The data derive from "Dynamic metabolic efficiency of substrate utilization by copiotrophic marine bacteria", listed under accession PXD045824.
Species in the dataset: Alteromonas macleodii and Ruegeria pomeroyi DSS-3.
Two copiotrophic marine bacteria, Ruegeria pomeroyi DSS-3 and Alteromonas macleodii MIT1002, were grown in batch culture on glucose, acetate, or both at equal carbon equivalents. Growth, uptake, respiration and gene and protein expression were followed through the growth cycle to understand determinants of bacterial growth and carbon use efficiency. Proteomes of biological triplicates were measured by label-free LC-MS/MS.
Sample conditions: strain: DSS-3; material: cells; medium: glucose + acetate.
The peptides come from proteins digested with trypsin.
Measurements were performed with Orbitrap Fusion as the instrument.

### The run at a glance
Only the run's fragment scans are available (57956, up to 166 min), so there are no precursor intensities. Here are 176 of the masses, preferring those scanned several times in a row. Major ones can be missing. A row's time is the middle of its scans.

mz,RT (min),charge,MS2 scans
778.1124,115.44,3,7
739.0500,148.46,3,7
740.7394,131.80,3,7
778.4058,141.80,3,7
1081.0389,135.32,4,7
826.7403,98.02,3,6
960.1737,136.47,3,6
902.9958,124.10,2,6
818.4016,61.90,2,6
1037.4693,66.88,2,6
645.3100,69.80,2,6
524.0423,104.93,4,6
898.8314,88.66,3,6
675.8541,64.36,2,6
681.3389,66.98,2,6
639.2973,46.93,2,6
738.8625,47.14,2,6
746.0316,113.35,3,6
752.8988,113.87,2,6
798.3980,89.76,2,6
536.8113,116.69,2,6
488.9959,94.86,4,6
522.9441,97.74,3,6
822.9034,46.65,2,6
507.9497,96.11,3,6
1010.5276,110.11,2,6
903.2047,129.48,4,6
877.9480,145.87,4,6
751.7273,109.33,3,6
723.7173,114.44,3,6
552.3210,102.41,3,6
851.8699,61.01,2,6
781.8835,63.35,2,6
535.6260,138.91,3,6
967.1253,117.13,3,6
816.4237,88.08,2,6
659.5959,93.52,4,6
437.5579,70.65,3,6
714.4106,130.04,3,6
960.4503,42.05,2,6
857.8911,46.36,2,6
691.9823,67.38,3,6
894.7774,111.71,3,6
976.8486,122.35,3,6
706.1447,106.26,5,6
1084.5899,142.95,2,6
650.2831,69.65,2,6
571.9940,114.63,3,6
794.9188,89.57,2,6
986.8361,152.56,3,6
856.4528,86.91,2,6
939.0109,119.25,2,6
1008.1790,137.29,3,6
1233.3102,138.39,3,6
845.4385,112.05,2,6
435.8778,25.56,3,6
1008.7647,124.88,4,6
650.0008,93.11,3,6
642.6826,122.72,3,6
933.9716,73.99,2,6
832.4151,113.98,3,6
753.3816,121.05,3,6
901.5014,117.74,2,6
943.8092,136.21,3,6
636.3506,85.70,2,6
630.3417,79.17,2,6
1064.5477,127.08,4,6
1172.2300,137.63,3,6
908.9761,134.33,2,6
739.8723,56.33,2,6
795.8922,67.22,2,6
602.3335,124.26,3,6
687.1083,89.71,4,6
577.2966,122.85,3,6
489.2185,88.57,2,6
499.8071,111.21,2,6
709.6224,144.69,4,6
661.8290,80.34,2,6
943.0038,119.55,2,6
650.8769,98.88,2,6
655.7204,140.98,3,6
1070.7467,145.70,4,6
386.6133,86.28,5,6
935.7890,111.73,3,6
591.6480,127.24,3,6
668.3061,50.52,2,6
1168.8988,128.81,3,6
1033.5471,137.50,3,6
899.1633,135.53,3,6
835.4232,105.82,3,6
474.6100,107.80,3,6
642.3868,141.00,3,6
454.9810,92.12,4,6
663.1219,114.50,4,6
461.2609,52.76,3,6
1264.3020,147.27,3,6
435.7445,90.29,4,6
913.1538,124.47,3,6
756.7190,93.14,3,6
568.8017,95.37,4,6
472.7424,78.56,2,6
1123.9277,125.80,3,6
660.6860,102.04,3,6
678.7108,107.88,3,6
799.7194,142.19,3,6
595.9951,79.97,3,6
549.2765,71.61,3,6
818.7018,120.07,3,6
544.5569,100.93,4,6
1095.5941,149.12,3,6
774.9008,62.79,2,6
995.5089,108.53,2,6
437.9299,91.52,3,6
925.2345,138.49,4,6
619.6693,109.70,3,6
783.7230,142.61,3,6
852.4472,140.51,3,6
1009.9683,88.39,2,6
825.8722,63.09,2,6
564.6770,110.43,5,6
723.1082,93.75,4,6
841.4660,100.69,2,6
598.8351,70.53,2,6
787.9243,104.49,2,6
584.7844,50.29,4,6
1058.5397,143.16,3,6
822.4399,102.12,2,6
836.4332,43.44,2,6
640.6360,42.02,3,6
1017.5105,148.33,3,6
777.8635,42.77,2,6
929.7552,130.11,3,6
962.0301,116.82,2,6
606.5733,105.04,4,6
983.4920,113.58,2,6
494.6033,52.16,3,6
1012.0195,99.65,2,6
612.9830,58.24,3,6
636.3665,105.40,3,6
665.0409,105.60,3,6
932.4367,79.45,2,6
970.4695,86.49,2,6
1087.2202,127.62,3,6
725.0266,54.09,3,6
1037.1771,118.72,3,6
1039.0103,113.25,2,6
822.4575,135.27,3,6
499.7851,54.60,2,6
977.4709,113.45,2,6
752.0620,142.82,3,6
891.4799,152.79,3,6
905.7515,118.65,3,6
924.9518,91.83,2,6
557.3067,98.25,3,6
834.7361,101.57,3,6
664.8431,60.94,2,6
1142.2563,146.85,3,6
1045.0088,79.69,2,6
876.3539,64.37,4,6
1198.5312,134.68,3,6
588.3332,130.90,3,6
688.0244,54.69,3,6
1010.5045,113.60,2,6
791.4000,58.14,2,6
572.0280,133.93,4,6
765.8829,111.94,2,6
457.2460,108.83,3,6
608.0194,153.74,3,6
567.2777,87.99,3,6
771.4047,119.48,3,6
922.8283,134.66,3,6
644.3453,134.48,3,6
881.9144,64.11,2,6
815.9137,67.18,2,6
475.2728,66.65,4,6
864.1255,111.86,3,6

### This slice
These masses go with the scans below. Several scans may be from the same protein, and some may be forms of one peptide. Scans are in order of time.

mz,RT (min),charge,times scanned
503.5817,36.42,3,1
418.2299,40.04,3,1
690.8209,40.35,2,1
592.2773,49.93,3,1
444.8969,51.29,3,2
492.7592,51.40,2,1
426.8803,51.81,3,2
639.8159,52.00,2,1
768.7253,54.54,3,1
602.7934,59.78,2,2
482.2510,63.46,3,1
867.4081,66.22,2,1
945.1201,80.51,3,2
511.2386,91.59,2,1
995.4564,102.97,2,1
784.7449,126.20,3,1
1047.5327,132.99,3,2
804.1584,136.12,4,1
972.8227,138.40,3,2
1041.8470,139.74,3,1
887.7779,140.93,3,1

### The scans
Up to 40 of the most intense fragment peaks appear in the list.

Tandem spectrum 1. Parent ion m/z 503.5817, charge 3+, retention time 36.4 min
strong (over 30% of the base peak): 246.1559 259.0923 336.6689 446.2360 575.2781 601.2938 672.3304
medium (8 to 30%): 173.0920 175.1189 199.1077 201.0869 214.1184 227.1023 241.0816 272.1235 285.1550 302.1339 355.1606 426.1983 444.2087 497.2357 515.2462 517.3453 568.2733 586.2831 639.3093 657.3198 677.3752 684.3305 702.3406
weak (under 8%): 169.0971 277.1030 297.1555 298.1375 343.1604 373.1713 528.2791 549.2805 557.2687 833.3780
Assignments: 517.35 y4; 677.38 y5; 601.29 b5; 672.33 b6; 336.67 b6++
Plausible peptides:
* LRDTDAC[+57.0215]C[+57.0215]TLRK | 90%
From: Adenosine 5'-phosphosulfate reductase (cysH, Q5LQ61)
Looks chimeric with: AAAATEAAAEE/2 at m/z 502.73, with 214.12 b3; 277.10 y2; 285.16 b4; 515.25 b6; 586.28 b7; 657.32 b8

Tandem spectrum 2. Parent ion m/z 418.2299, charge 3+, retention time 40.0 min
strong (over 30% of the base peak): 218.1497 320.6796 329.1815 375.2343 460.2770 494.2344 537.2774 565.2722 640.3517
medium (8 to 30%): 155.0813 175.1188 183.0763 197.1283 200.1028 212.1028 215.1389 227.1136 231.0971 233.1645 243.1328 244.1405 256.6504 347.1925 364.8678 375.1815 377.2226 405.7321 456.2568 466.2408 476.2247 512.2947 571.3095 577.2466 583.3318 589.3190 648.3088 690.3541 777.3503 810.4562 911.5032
Assignments: 175.12 y1; 375.23 y3; 512.29 y4; 256.65 y4++; 583.33 y5; 640.35 y6; 320.68 y6++; 377.22 y7++; 810.46 y8; 405.73 y8++; 911.50 y9; 456.26 y9++; 329.18 internal-TGIG
Plausible peptides:
* AAQATGIGAHSIR | 95%
From: Oxidoreductase, molybdopterin-binding protein (SPO1845, Q5LSC3)

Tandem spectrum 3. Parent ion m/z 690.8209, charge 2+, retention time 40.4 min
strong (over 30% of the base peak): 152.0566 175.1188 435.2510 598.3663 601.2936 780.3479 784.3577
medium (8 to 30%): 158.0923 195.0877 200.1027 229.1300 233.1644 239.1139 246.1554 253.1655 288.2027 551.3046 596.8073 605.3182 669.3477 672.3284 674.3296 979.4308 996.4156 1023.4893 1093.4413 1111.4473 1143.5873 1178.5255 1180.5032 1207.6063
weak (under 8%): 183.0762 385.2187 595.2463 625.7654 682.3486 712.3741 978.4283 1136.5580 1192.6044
Assignments: 175.12 y1; 288.20 y2; 780.35 y6; 996.42 y8; 1111.45 y9; 385.22 b3; 601.29 b5; 672.33 b6; 1093.44 b9; 158.09 y1-NH3; 625.77 y10-NH3++; 253.17 b2-NH3; 595.25 b10-NH3++
Plausible peptides:
* LRDTDAC[+57.0215]C[+57.0215]TLR | 99%
From: Adenosine 5'-phosphosulfate reductase (cysH, Q5LQ61)

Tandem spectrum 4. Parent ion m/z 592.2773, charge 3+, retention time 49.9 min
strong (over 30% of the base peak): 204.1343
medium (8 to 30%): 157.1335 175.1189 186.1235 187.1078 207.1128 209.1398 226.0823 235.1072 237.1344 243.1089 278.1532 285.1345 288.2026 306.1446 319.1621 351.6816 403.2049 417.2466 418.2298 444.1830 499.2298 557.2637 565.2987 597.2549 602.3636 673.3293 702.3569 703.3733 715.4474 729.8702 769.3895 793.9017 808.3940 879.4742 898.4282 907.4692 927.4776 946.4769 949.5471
Assignments: 204.13 y2; 319.16 y3; 418.23 y4; 565.30 y5; 702.36 y6; 351.68 y6++; 243.11 b2; 186.12 y2-H2O; 187.11 y2-NH3; 226.08 b2-NH3; 499.23 internal-HFVD
Plausible peptides:
* NQNKEEC[+57.0215]GIHFVDGK | 90%
From: Adenosine 5'-phosphosulfate reductase (cysH, Q5LQ61)
Looks chimeric with: RGDDLPPGVMK/2 at m/z 592.81, with 278.15 y2; 444.18 b4; 557.26 b5; 808.39 b8; 907.47 b9

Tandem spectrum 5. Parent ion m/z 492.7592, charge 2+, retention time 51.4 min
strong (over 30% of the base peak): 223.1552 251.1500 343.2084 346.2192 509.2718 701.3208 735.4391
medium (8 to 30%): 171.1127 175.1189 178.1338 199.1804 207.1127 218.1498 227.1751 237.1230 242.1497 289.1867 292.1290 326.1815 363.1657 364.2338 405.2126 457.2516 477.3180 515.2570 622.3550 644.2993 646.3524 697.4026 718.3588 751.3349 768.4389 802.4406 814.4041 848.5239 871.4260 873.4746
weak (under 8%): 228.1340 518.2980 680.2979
Assignments: 175.12 y1; 343.21 y3; 515.26 y5; 644.30 y6; 701.32 y7; 814.40 y8; 871.43 y9; 171.11 b2; 326.18 y3-NH3; 509.27 b6-H2O; 228.13 internal-GLG
Plausible peptides:
* LGLGEGDPAR | 99%
From: Oxidoreductase, molybdopterin-binding protein (SPO1845, Q5LSC3)
Looks chimeric with: HLIIYGAAK/2 at m/z 493.30, with 218.15 y2; 251.15 b2; 289.19 y3; 364.23 b3; 477.32 b4; 622.36 y6; 697.40 b6; 735.44 y7; 768.44 b7; 848.52 y8

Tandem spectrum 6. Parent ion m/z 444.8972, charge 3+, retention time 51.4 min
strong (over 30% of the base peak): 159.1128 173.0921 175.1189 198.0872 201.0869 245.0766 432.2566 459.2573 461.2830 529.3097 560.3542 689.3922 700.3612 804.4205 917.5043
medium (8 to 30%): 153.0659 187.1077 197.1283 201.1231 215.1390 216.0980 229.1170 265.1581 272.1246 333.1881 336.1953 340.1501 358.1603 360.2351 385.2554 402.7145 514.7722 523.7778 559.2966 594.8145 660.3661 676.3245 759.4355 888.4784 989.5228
Assignments: 360.24 y3; 461.28 y4; 560.35 y5; 689.39 y6; 804.42 y7; 402.71 y7++; 917.50 y8; 459.26 y8++; 523.78 y9++; 559.30 y10++; 594.81 y11++; 216.10 b3; 336.20 y6-H2O++; 514.77 y9-H2O++; 198.09 b3-H2O; 173.09 internal-AE-CO; 201.09 internal-AE; 201.12 internal-VT; 229.12 internal-LD; 245.08 internal-DE; 272.12 internal-AAE; 340.15 internal-ELD-H2O; 358.16 internal-ELD
Plausible peptides:
* GSAAELDEVTGRK | 99%
From: Lysozyme inhibitor LprI-like N-terminal domain-containing protein (SPO3347, Q5LN65)
Looks chimeric with: VGGMTEVEVKER/3 at m/z 445.23, with 175.12 y1; 432.26 y3; 660.37 y5; 759.44 y6; 888.48 y7; 989.52 y8

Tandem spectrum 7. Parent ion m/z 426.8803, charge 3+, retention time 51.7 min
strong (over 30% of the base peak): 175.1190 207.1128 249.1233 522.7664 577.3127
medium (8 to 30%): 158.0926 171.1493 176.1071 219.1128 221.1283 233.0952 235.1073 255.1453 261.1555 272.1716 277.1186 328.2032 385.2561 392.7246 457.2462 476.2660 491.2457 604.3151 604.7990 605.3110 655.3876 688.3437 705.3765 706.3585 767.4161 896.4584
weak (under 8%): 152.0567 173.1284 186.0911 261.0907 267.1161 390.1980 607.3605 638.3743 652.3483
Assignments: 175.12 y1; 272.17 y2; 385.26 y3; 328.20 y5++; 392.72 y6++; 457.25 y7++; 522.77 y8++; 235.11 b2; 158.09 y1-NH3; 255.15 y2-NH3; 638.37 y5-NH3; 767.42 y6-NH3; 896.46 y7-NH3; 207.11 a2; 233.10 internal-ME-CO; 261.09 internal-ME
Plausible peptides:
* AYMEENRLPR | 99%
From: Adenosine 5'-phosphosulfate reductase (cysH, Q5LQ61)

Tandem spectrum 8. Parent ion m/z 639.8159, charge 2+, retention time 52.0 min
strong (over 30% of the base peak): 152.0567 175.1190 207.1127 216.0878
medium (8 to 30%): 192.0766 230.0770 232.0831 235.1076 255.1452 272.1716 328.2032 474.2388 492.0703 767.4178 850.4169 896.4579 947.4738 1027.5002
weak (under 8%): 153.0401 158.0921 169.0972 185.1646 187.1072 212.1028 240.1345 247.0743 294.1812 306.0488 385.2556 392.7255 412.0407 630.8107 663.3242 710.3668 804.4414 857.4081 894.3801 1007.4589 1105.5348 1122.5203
The same neutral mass as scan 7, in a different charge state and at about the same time. The peaks in common include scan 7's b2, y1, y2, y3, y5++ and y6++.
Assignments: 175.12 y1; 272.17 y2; 385.26 y3; 328.20 y5++; 392.73 y6++; 235.11 b2; 894.38 b7; 1007.46 b8; 158.09 y1-NH3; 255.15 y2-NH3; 767.42 y6-NH3; 896.46 y7-NH3; 1027.50 y8-NH3; 207.11 a2; 630.81 parent-H2O++
Plausible peptides:
* AYMEENRLPR | 99%
From: Adenosine 5'-phosphosulfate reductase (cysH, Q5LQ61)

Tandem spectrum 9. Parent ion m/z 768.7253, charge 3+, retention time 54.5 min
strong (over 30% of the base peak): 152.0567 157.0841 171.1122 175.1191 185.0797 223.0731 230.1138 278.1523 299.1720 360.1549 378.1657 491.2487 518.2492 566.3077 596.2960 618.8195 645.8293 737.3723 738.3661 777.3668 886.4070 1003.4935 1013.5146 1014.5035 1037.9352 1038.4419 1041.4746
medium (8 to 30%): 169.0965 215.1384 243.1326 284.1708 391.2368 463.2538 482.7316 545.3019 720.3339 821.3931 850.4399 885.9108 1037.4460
Assignments: 284.17 y2; 566.31 y5; 737.37 y7; 1013.51 y9; 171.11 b2; 299.17 b3; 482.73 b9++; 518.25 b10++; 596.30 b12++; 645.83 b13++; 720.33 y7-NH3
Plausible peptides:
* AVQAAHDRDAVGVYLGNPNAHK isolated at M+1 | 90%
From: Oxidoreductase, molybdopterin-binding protein (SPO1845, Q5LSC3)

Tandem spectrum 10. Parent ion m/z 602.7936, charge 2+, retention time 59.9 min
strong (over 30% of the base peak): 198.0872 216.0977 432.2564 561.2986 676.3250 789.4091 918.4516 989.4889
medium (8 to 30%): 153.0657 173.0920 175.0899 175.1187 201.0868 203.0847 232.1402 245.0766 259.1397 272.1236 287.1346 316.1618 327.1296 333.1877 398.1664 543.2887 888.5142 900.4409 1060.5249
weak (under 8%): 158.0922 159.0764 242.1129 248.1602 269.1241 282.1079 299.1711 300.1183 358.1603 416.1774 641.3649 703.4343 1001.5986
Compared with scan 6, this peptide measures about 128.10 Da lighter. The peaks in common include that scan's b3. Moved by the same mass: scan 6's y3 to 232.14 (y2 here), y4 to 333.19 (y3 here), y5 to 432.26 (y4 here), y6 to 561.30 (y5 here), y7 to 676.33 (y6 here).
Assignments: 175.12 y1; 232.14 y2; 333.19 y3; 432.26 y4; 561.30 y5; 676.33 y6; 789.41 y7; 918.45 y8; 989.49 y9; 1060.52 y10; 216.10 b3; 287.13 b4; 416.18 b5; 158.09 y1-NH3; 316.16 y3-NH3; 543.29 y5-H2O; 900.44 y8-H2O; 198.09 b3-H2O; 269.12 b4-H2O; 398.17 b5-H2O; 259.14 a4; 159.08 internal-SA; 173.09 internal-AE-CO; 201.09 internal-AE; 245.08 internal-DE; 272.12 internal-AAE; 358.16 internal-ELD
Plausible peptides:
* GSAAELDEVTGR | 99%
From: Lysozyme inhibitor LprI-like N-terminal domain-containing protein (SPO3347, Q5LN65)

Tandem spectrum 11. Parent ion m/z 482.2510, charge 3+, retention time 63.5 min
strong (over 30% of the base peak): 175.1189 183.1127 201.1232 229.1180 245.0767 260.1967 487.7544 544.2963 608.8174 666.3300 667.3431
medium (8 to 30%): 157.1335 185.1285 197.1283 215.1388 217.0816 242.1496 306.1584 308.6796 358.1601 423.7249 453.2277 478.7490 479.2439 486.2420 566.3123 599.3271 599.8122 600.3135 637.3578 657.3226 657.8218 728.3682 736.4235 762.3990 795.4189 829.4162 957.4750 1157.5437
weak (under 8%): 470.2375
Assignments: 175.12 y1; 308.68 y5++; 423.72 y7++; 487.75 y8++; 544.30 y9++; 608.82 y10++; 666.33 y11++; 229.12 b2; 358.16 b3; 486.24 y4-NH3; 599.33 y5-NH3; 728.37 y6-NH3; 829.42 y7-NH3; 957.48 y8-NH3; 478.75 y8-H2O++; 479.24 y8-NH3++; 599.81 y10-H2O++; 657.32 y11-H2O++; 657.82 y11-NH3++; 201.12 a2; 217.08 internal-DE-CO; 242.15 internal-IQ; 245.08 internal-DE; 600.31 y10-H2O++ isotope
Plausible peptides:
* LDEIQTELGRDR | 99%
From: Adenosine 5'-phosphosulfate reductase (cysH, Q5LQ61)

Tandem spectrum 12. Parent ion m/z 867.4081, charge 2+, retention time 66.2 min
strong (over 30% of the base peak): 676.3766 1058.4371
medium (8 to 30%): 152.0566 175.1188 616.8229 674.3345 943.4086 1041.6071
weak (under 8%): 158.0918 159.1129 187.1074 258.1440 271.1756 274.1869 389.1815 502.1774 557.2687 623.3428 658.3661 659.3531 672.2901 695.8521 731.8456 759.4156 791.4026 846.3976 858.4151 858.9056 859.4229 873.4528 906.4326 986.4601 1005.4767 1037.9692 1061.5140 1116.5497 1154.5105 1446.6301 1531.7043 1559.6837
Assignments: 175.12 y1; 676.38 y6; 791.40 y7; 906.43 y8; 616.82 y11++; 674.33 y12++; 731.85 y13++; 502.18 b5; 672.29 b7; 943.41 b9; 1058.44 b10; 1559.68 b15; 158.09 y1-NH3; 271.18 y2-NH3; 659.35 y6-NH3; 1116.55 y10-NH3; 1531.70 a15; 389.18 internal-PYGA
Plausible peptides:
* AAEDDVARDDPYGALR | 99%
From: Adenosine 5'-phosphosulfate reductase (cysH, Q5LQ61)

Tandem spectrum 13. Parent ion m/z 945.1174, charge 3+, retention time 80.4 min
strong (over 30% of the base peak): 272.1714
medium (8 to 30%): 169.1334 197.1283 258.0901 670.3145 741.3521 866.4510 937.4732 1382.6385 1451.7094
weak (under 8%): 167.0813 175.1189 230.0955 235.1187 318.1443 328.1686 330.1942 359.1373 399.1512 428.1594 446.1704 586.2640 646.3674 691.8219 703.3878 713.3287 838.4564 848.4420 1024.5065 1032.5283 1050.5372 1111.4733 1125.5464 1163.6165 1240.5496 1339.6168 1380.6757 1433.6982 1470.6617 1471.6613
Assignments: 175.12 y1; 272.17 y2; 670.31 y6; 741.35 y7; 937.47 y9; 1024.51 y10; 1125.55 y11; 1382.64 y13; 691.82 y13++; 235.12 b2; 646.37 b6; 703.39 b7; 866.45 b8; 1050.54 b10; 1163.62 b11; 1380.68 b13; 1451.71 b14; 330.19 b3-H2O; 848.44 b8-H2O; 1032.53 b10-H2O; 1433.70 b14-H2O; 838.46 a8; 169.13 internal-PV-CO; 197.13 internal-PV; 230.10 internal-PC[+57.0215]-CO; 258.09 internal-PC[+57.0215]; 318.14 internal-GYP; 359.14 internal-PC[+57.0215]T; 399.15 internal-PGED; 446.17 internal-PC[+57.0215]TS; 586.26 internal-PSIGC[+57.0215]A
Plausible peptides:
* HPLVAQGYPSIGC[+57.0215]APC[+57.0215]TSPVAPGEDPR | 99%
From: Adenosine 5'-phosphosulfate reductase (cysH, Q5LQ61)

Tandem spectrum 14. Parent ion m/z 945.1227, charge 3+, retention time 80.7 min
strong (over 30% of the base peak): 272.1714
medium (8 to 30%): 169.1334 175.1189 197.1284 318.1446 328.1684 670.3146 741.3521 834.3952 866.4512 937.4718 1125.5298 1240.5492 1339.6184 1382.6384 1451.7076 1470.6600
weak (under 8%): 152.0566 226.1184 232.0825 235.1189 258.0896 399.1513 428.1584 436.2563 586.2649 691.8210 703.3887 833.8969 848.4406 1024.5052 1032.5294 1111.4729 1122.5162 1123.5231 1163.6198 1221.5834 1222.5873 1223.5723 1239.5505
Same precursor as scan 13 and at about the same time. Shared peaks include scan 13's y1, y2, y6, y7, y9, y10, y13 and y13++.
Assignments: 175.12 y1; 272.17 y2; 670.31 y6; 741.35 y7; 937.47 y9; 1024.51 y10; 1382.64 y13; 691.82 y13++; 235.12 b2; 703.39 b7; 866.45 b8; 1163.62 b11; 1451.71 b14; 848.44 b8-H2O; 1032.53 b10-H2O; 169.13 internal-PV-CO; 197.13 internal-PV; 226.12 internal-APG; 258.09 internal-PC[+57.0215]; 318.14 internal-GYP; 399.15 internal-PGED; 586.26 internal-PSIGC[+57.0215]A
Plausible peptides:
* HPLVAQGYPSIGC[+57.0215]APC[+57.0215]TSPVAPGEDPR | 90%
From: Adenosine 5'-phosphosulfate reductase (cysH, Q5LQ61)

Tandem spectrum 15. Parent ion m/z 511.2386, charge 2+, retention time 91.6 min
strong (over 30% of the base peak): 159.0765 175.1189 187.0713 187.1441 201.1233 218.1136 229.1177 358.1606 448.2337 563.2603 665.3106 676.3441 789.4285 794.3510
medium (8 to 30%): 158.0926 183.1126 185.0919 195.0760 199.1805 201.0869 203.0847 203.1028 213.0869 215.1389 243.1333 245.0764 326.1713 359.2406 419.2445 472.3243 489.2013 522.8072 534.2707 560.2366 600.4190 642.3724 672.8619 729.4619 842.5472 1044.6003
Assignments: 218.11 y2; 229.12 b2; 358.16 b3; 201.09 y2-NH3; 201.12 a2
Plausible peptides:
* IDELMAMAQ | 35%
From: Lysozyme inhibitor LprI-like N-terminal domain-containing protein (SPO3347, Q5LN65), if the peptide is right
Looks chimeric with: DLEMDLMR/2 at m/z 511.74, with 175.12 y1; 419.24 y3; 489.20 b4; 534.27 y4; 665.31 y5; 794.35 y6

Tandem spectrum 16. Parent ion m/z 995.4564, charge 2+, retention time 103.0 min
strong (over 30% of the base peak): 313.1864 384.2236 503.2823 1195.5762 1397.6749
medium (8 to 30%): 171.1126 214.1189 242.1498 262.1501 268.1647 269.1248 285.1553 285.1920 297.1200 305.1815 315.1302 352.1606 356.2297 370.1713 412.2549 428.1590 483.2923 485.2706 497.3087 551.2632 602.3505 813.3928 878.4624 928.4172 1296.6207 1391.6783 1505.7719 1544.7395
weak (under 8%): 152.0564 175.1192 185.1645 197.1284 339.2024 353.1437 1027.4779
Assignments: 175.12 y1; 262.15 y2; 551.26 y5; 813.39 y7; 928.42 y8; 1027.48 y9; 1195.58 y11; 1296.62 y12; 1397.67 y13; 1544.74 y14; 315.13 b4; 297.12 b4-H2O; 428.16 b5-H2O; 268.16 internal-PAV
Plausible peptides:
* EGGAMFTTPAVDYVGMTSR | 99%
From: Oxidoreductase, molybdopterin-binding protein (SPO1845, Q5LSC3)
Looks chimeric with: AVAAAVLGDGNAVEFVPTTGK/2 at m/z 994.03, with 171.11 b2; 242.15 b3; 305.18 y3; 313.19 b4; 384.22 b5; 483.29 b6; 503.28 y5; 602.35 y6; 878.46 y8; 1391.68 y14

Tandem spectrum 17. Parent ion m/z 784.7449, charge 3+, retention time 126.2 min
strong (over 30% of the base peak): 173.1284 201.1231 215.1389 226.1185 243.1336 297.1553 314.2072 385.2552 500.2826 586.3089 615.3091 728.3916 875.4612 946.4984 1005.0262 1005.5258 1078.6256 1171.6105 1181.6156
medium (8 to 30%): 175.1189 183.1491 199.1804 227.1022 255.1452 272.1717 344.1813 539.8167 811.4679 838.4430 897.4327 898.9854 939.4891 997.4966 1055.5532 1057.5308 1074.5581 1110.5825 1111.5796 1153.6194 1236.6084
Assignments: 175.12 y1; 272.17 y2; 385.26 y3; 500.28 y4; 615.31 y5; 728.39 y6; 875.46 y7; 946.50 y8; 1074.56 y9; 1171.61 y10; 586.31 y10++; 898.99 y16++; 1005.03 y18++; 1055.55 y19++; 243.13 b2; 344.18 b3; 997.50 b9; 1110.58 b10; 1181.62 b11; 255.15 y2-NH3; 1057.53 y9-NH3; 215.14 a2; 1153.62 a11; 226.12 internal-PQ; 297.16 internal-APQ; 1005.53 y18++ isotope; 1111.58 b10 isotope
Plausible peptides:
* LETPDGRLDLAPQAFLDDLPR | 99%
From: Oxidoreductase, molybdopterin-binding protein (SPO1845, Q5LSC3)

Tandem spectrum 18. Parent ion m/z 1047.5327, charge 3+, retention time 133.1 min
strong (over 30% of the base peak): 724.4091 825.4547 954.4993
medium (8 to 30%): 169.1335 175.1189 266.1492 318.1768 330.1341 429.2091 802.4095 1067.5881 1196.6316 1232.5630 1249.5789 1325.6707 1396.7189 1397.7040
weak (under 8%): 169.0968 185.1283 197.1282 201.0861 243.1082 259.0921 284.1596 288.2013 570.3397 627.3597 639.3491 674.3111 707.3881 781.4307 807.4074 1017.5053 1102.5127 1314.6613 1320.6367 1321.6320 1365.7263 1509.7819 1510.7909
Assignments: 175.12 y1; 288.20 y2; 570.34 y5; 627.36 y6; 724.41 y7; 825.45 y8; 954.50 y9; 1067.59 y10; 1196.63 y11; 1325.67 y12; 1396.72 y13; 1509.78 y14; 429.21 b4; 639.35 b6; 802.41 b7; 1102.51 b10; 1249.58 b11; 707.39 y7-NH3; 169.10 b2-H2O; 1232.56 b11-NH3; 169.13 internal-PV-CO; 185.13 internal-LA; 197.13 internal-PV; 201.09 internal-AE; 243.11 internal-NQ; 259.09 internal-EE; 266.15 internal-PVS-H2O; 284.16 internal-PVS; 674.31 internal-PLYNGE; 1510.79 y14 isotope
Plausible peptides:
* VSNQPLYNGEFPVSVLAEEIETPGPGQIR | 99%
From: Oxidoreductase, molybdopterin-binding protein (SPO1845, Q5LSC3)

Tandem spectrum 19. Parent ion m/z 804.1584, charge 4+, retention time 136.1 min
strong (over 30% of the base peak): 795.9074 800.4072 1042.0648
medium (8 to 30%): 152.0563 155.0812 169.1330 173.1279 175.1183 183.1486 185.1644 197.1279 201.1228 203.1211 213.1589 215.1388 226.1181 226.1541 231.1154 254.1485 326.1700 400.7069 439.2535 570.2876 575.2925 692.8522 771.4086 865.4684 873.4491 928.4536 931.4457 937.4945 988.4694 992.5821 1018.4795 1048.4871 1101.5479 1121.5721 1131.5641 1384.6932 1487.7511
Assignments: 575.29 y5; 800.41 y7; 400.71 y7++; 931.45 y8; 1018.48 y9; 1131.56 y10; 1384.69 y13; 692.85 y13++; 201.12 b2; 928.45 y18-H2O++; 570.29 b7-H2O; 173.13 a2; 226.12 internal-APG; 254.15 internal-PGV; 326.17 internal-PVE; 439.25 internal-LPVE
Plausible peptides:
* VTSAAGTVTLPVEITDAMAPGVLSMPQGWGQK isolated at M+1 | 60%
From: Oxidoreductase, molybdopterin-binding protein (SPO1845, Q5LSC3), if the peptide is right

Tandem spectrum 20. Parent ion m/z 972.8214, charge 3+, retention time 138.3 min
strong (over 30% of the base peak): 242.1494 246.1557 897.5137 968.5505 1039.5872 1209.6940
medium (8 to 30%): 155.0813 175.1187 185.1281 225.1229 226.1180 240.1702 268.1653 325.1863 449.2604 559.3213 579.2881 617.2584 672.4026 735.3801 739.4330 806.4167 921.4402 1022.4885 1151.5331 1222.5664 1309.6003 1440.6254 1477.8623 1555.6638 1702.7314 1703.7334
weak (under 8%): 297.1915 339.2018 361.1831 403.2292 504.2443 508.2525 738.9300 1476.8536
Assignments: 175.12 y1; 403.23 y3; 559.32 y5; 672.40 y6; 897.51 y8; 449.26 y8++; 968.55 y9; 1039.59 y10; 1209.69 y12; 1476.85 y15; 738.93 y15++; 185.13 b2; 617.26 b6; 155.08 internal-PG; 226.12 internal-PQ; 268.17 internal-PGI; 325.19 internal-PGIG; 339.20 internal-PQI; 739.43 y15++ isotope; 1477.86 y15 isotope
Plausible peptides:
* ALADDMLETMYDAPGIGLAAPQIGVLDR | 90%
From: Peptide deformylase (def-3, Q5LNI5)
Looks chimeric with: LQFDMSAETDAGVAFDAR/2 at m/z 972.44, with 242.15 b2; 246.16 y2; 361.18 y3; 504.24 b4; 508.25 y4; 579.29 y5; 735.38 y7; 806.42 y8; 921.44 y9; 1022.49 y10; 1151.53 y11; 1222.57 y12; 1309.60 y13; 1555.66 y15; 1702.73 y16

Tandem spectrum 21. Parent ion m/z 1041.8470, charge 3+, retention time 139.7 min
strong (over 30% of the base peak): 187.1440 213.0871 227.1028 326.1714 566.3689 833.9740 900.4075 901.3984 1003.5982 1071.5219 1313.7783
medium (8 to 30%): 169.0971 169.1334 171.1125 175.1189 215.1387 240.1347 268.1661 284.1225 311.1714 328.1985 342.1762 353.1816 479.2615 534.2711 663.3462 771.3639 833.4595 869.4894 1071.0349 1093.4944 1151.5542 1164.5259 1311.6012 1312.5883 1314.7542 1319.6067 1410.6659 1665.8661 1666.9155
Assignments: 534.27 y5; 1093.49 y10; 1164.53 y11; 1311.60 y12; 1410.67 y13; 171.11 b2
Plausible peptides:
* GLAGGPDTPPPFHAIATIVFADQNAMNAAMK | 60%
From: EthD domain-containing protein (SPO0315, Q5LXA1), if the peptide is right

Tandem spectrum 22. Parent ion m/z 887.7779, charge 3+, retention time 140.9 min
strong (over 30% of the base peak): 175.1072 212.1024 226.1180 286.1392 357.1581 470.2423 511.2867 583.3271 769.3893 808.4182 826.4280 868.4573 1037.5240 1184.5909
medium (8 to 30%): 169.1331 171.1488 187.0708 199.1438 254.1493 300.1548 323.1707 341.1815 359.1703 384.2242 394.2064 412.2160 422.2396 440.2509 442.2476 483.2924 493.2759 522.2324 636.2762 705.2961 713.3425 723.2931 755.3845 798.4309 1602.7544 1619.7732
Assignments: 175.11 y2; 412.22 b5; 511.29 b6; 713.34 b8; 826.43 b9; 1037.52 b11; 1184.59 b12; 1619.77 b16; 394.21 b5-H2O; 493.28 b6-H2O; 808.42 b9-H2O; 384.22 a5; 483.29 a6; 798.43 a9; 254.15 internal-GPV; 286.14 internal-GEV; 300.15 internal-IGE; 341.18 internal-SGPV; 357.16 internal-PQM; 359.17 internal-PNF; 470.24 internal-PQML; 522.23 internal-PNFY; 583.33 internal-PQMLI; 636.28 internal-PNFYN
Plausible peptides:
* ASGPVVSDIPNFYNSAPQMLIGEVVG | 90%
From: EthD domain-containing protein (SPO0315, Q5LXA1)

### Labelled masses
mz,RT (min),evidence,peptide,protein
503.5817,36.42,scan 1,LRDTDAC[+57.0215]C[+57.0215]TLRK,cysH
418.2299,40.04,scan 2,AAQATGIGAHSIR,"Oxidoreductase, molybdopterin-binding protein (Q5LSC3)"
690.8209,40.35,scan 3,LRDTDAC[+57.0215]C[+57.0215]TLR,cysH
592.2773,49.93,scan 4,NQNKEEC[+57.0215]GIHFVDGK,cysH
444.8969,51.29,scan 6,GSAAELDEVTGRK,Lysozyme inhibitor LprI-like N-terminal domain-containing protein (Q5LN65)
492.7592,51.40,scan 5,LGLGEGDPAR,"Oxidoreductase, molybdopterin-binding protein (Q5LSC3)"
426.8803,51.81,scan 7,AYMEENRLPR,cysH
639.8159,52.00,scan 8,AYMEENRLPR,cysH
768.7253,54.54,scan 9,AVQAAHDRDAVGVYLGNPNAHK isolated at M+1,"Oxidoreductase, molybdopterin-binding protein (Q5LSC3)"
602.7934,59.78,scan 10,GSAAELDEVTGR,Lysozyme inhibitor LprI-like N-terminal domain-containing protein (Q5LN65)
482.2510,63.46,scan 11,LDEIQTELGRDR,cysH
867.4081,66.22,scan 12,AAEDDVARDDPYGALR,cysH
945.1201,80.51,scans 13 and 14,HPLVAQGYPSIGC[+57.0215]APC[+57.0215]TSPVAPGEDPR,cysH
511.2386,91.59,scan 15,IDELMAMAQ (only a guess),"Lysozyme inhibitor LprI-like N-terminal domain-containing protein (Q5LN65), if the peptide is right"
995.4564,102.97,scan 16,EGGAMFTTPAVDYVGMTSR,"Oxidoreductase, molybdopterin-binding protein (Q5LSC3)"
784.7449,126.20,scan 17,LETPDGRLDLAPQAFLDDLPR,"Oxidoreductase, molybdopterin-binding protein (Q5LSC3)"
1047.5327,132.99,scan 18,VSNQPLYNGEFPVSVLAEEIETPGPGQIR,"Oxidoreductase, molybdopterin-binding protein (Q5LSC3)"
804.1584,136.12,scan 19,VTSAAGTVTLPVEITDAMAPGVLSMPQGWGQK isolated at M+1 (uncertain),"Oxidoreductase, molybdopterin-binding protein (Q5LSC3), if the peptide is right"
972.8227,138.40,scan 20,ALADDMLETMYDAPGIGLAAPQIGVLDR,def-3
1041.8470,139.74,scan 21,GLAGGPDTPPPFHAIATIVFADQNAMNAAMK (uncertain),"EthD domain-containing protein (Q5LXA1), if the peptide is right"
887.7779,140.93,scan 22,ASGPVVSDIPNFYNSAPQMLIGEVVG,EthD domain-containing protein (Q5LXA1)

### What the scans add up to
- Scans 1, 3, 4, 7, 8, 11, 12, 13 and 14: 7 peptides of Adenosine 5'-phosphosulfate reductase (cysH, Q5LQ61). These scans cover residues 3-14, 106-133, 189-225 and 231-245 of its 253 residues.
- Scans 2, 5, 9, 16, 17 and 18: 6 peptides of Oxidoreductase, molybdopterin-binding protein (SPO1845, Q5LSC3). These scans cover residues 95-116, 274-286, 332-350, 364-392, 542-562 and 616-625 of its 700 residues. Scan 19 may belong here too.
- Scans 6 and 10: 2 peptides of Lysozyme inhibitor LprI-like N-terminal domain-containing protein (SPO3347, Q5LN65). These scans cover residues 58-70 of its 128 residues. Scan 15 may belong here too.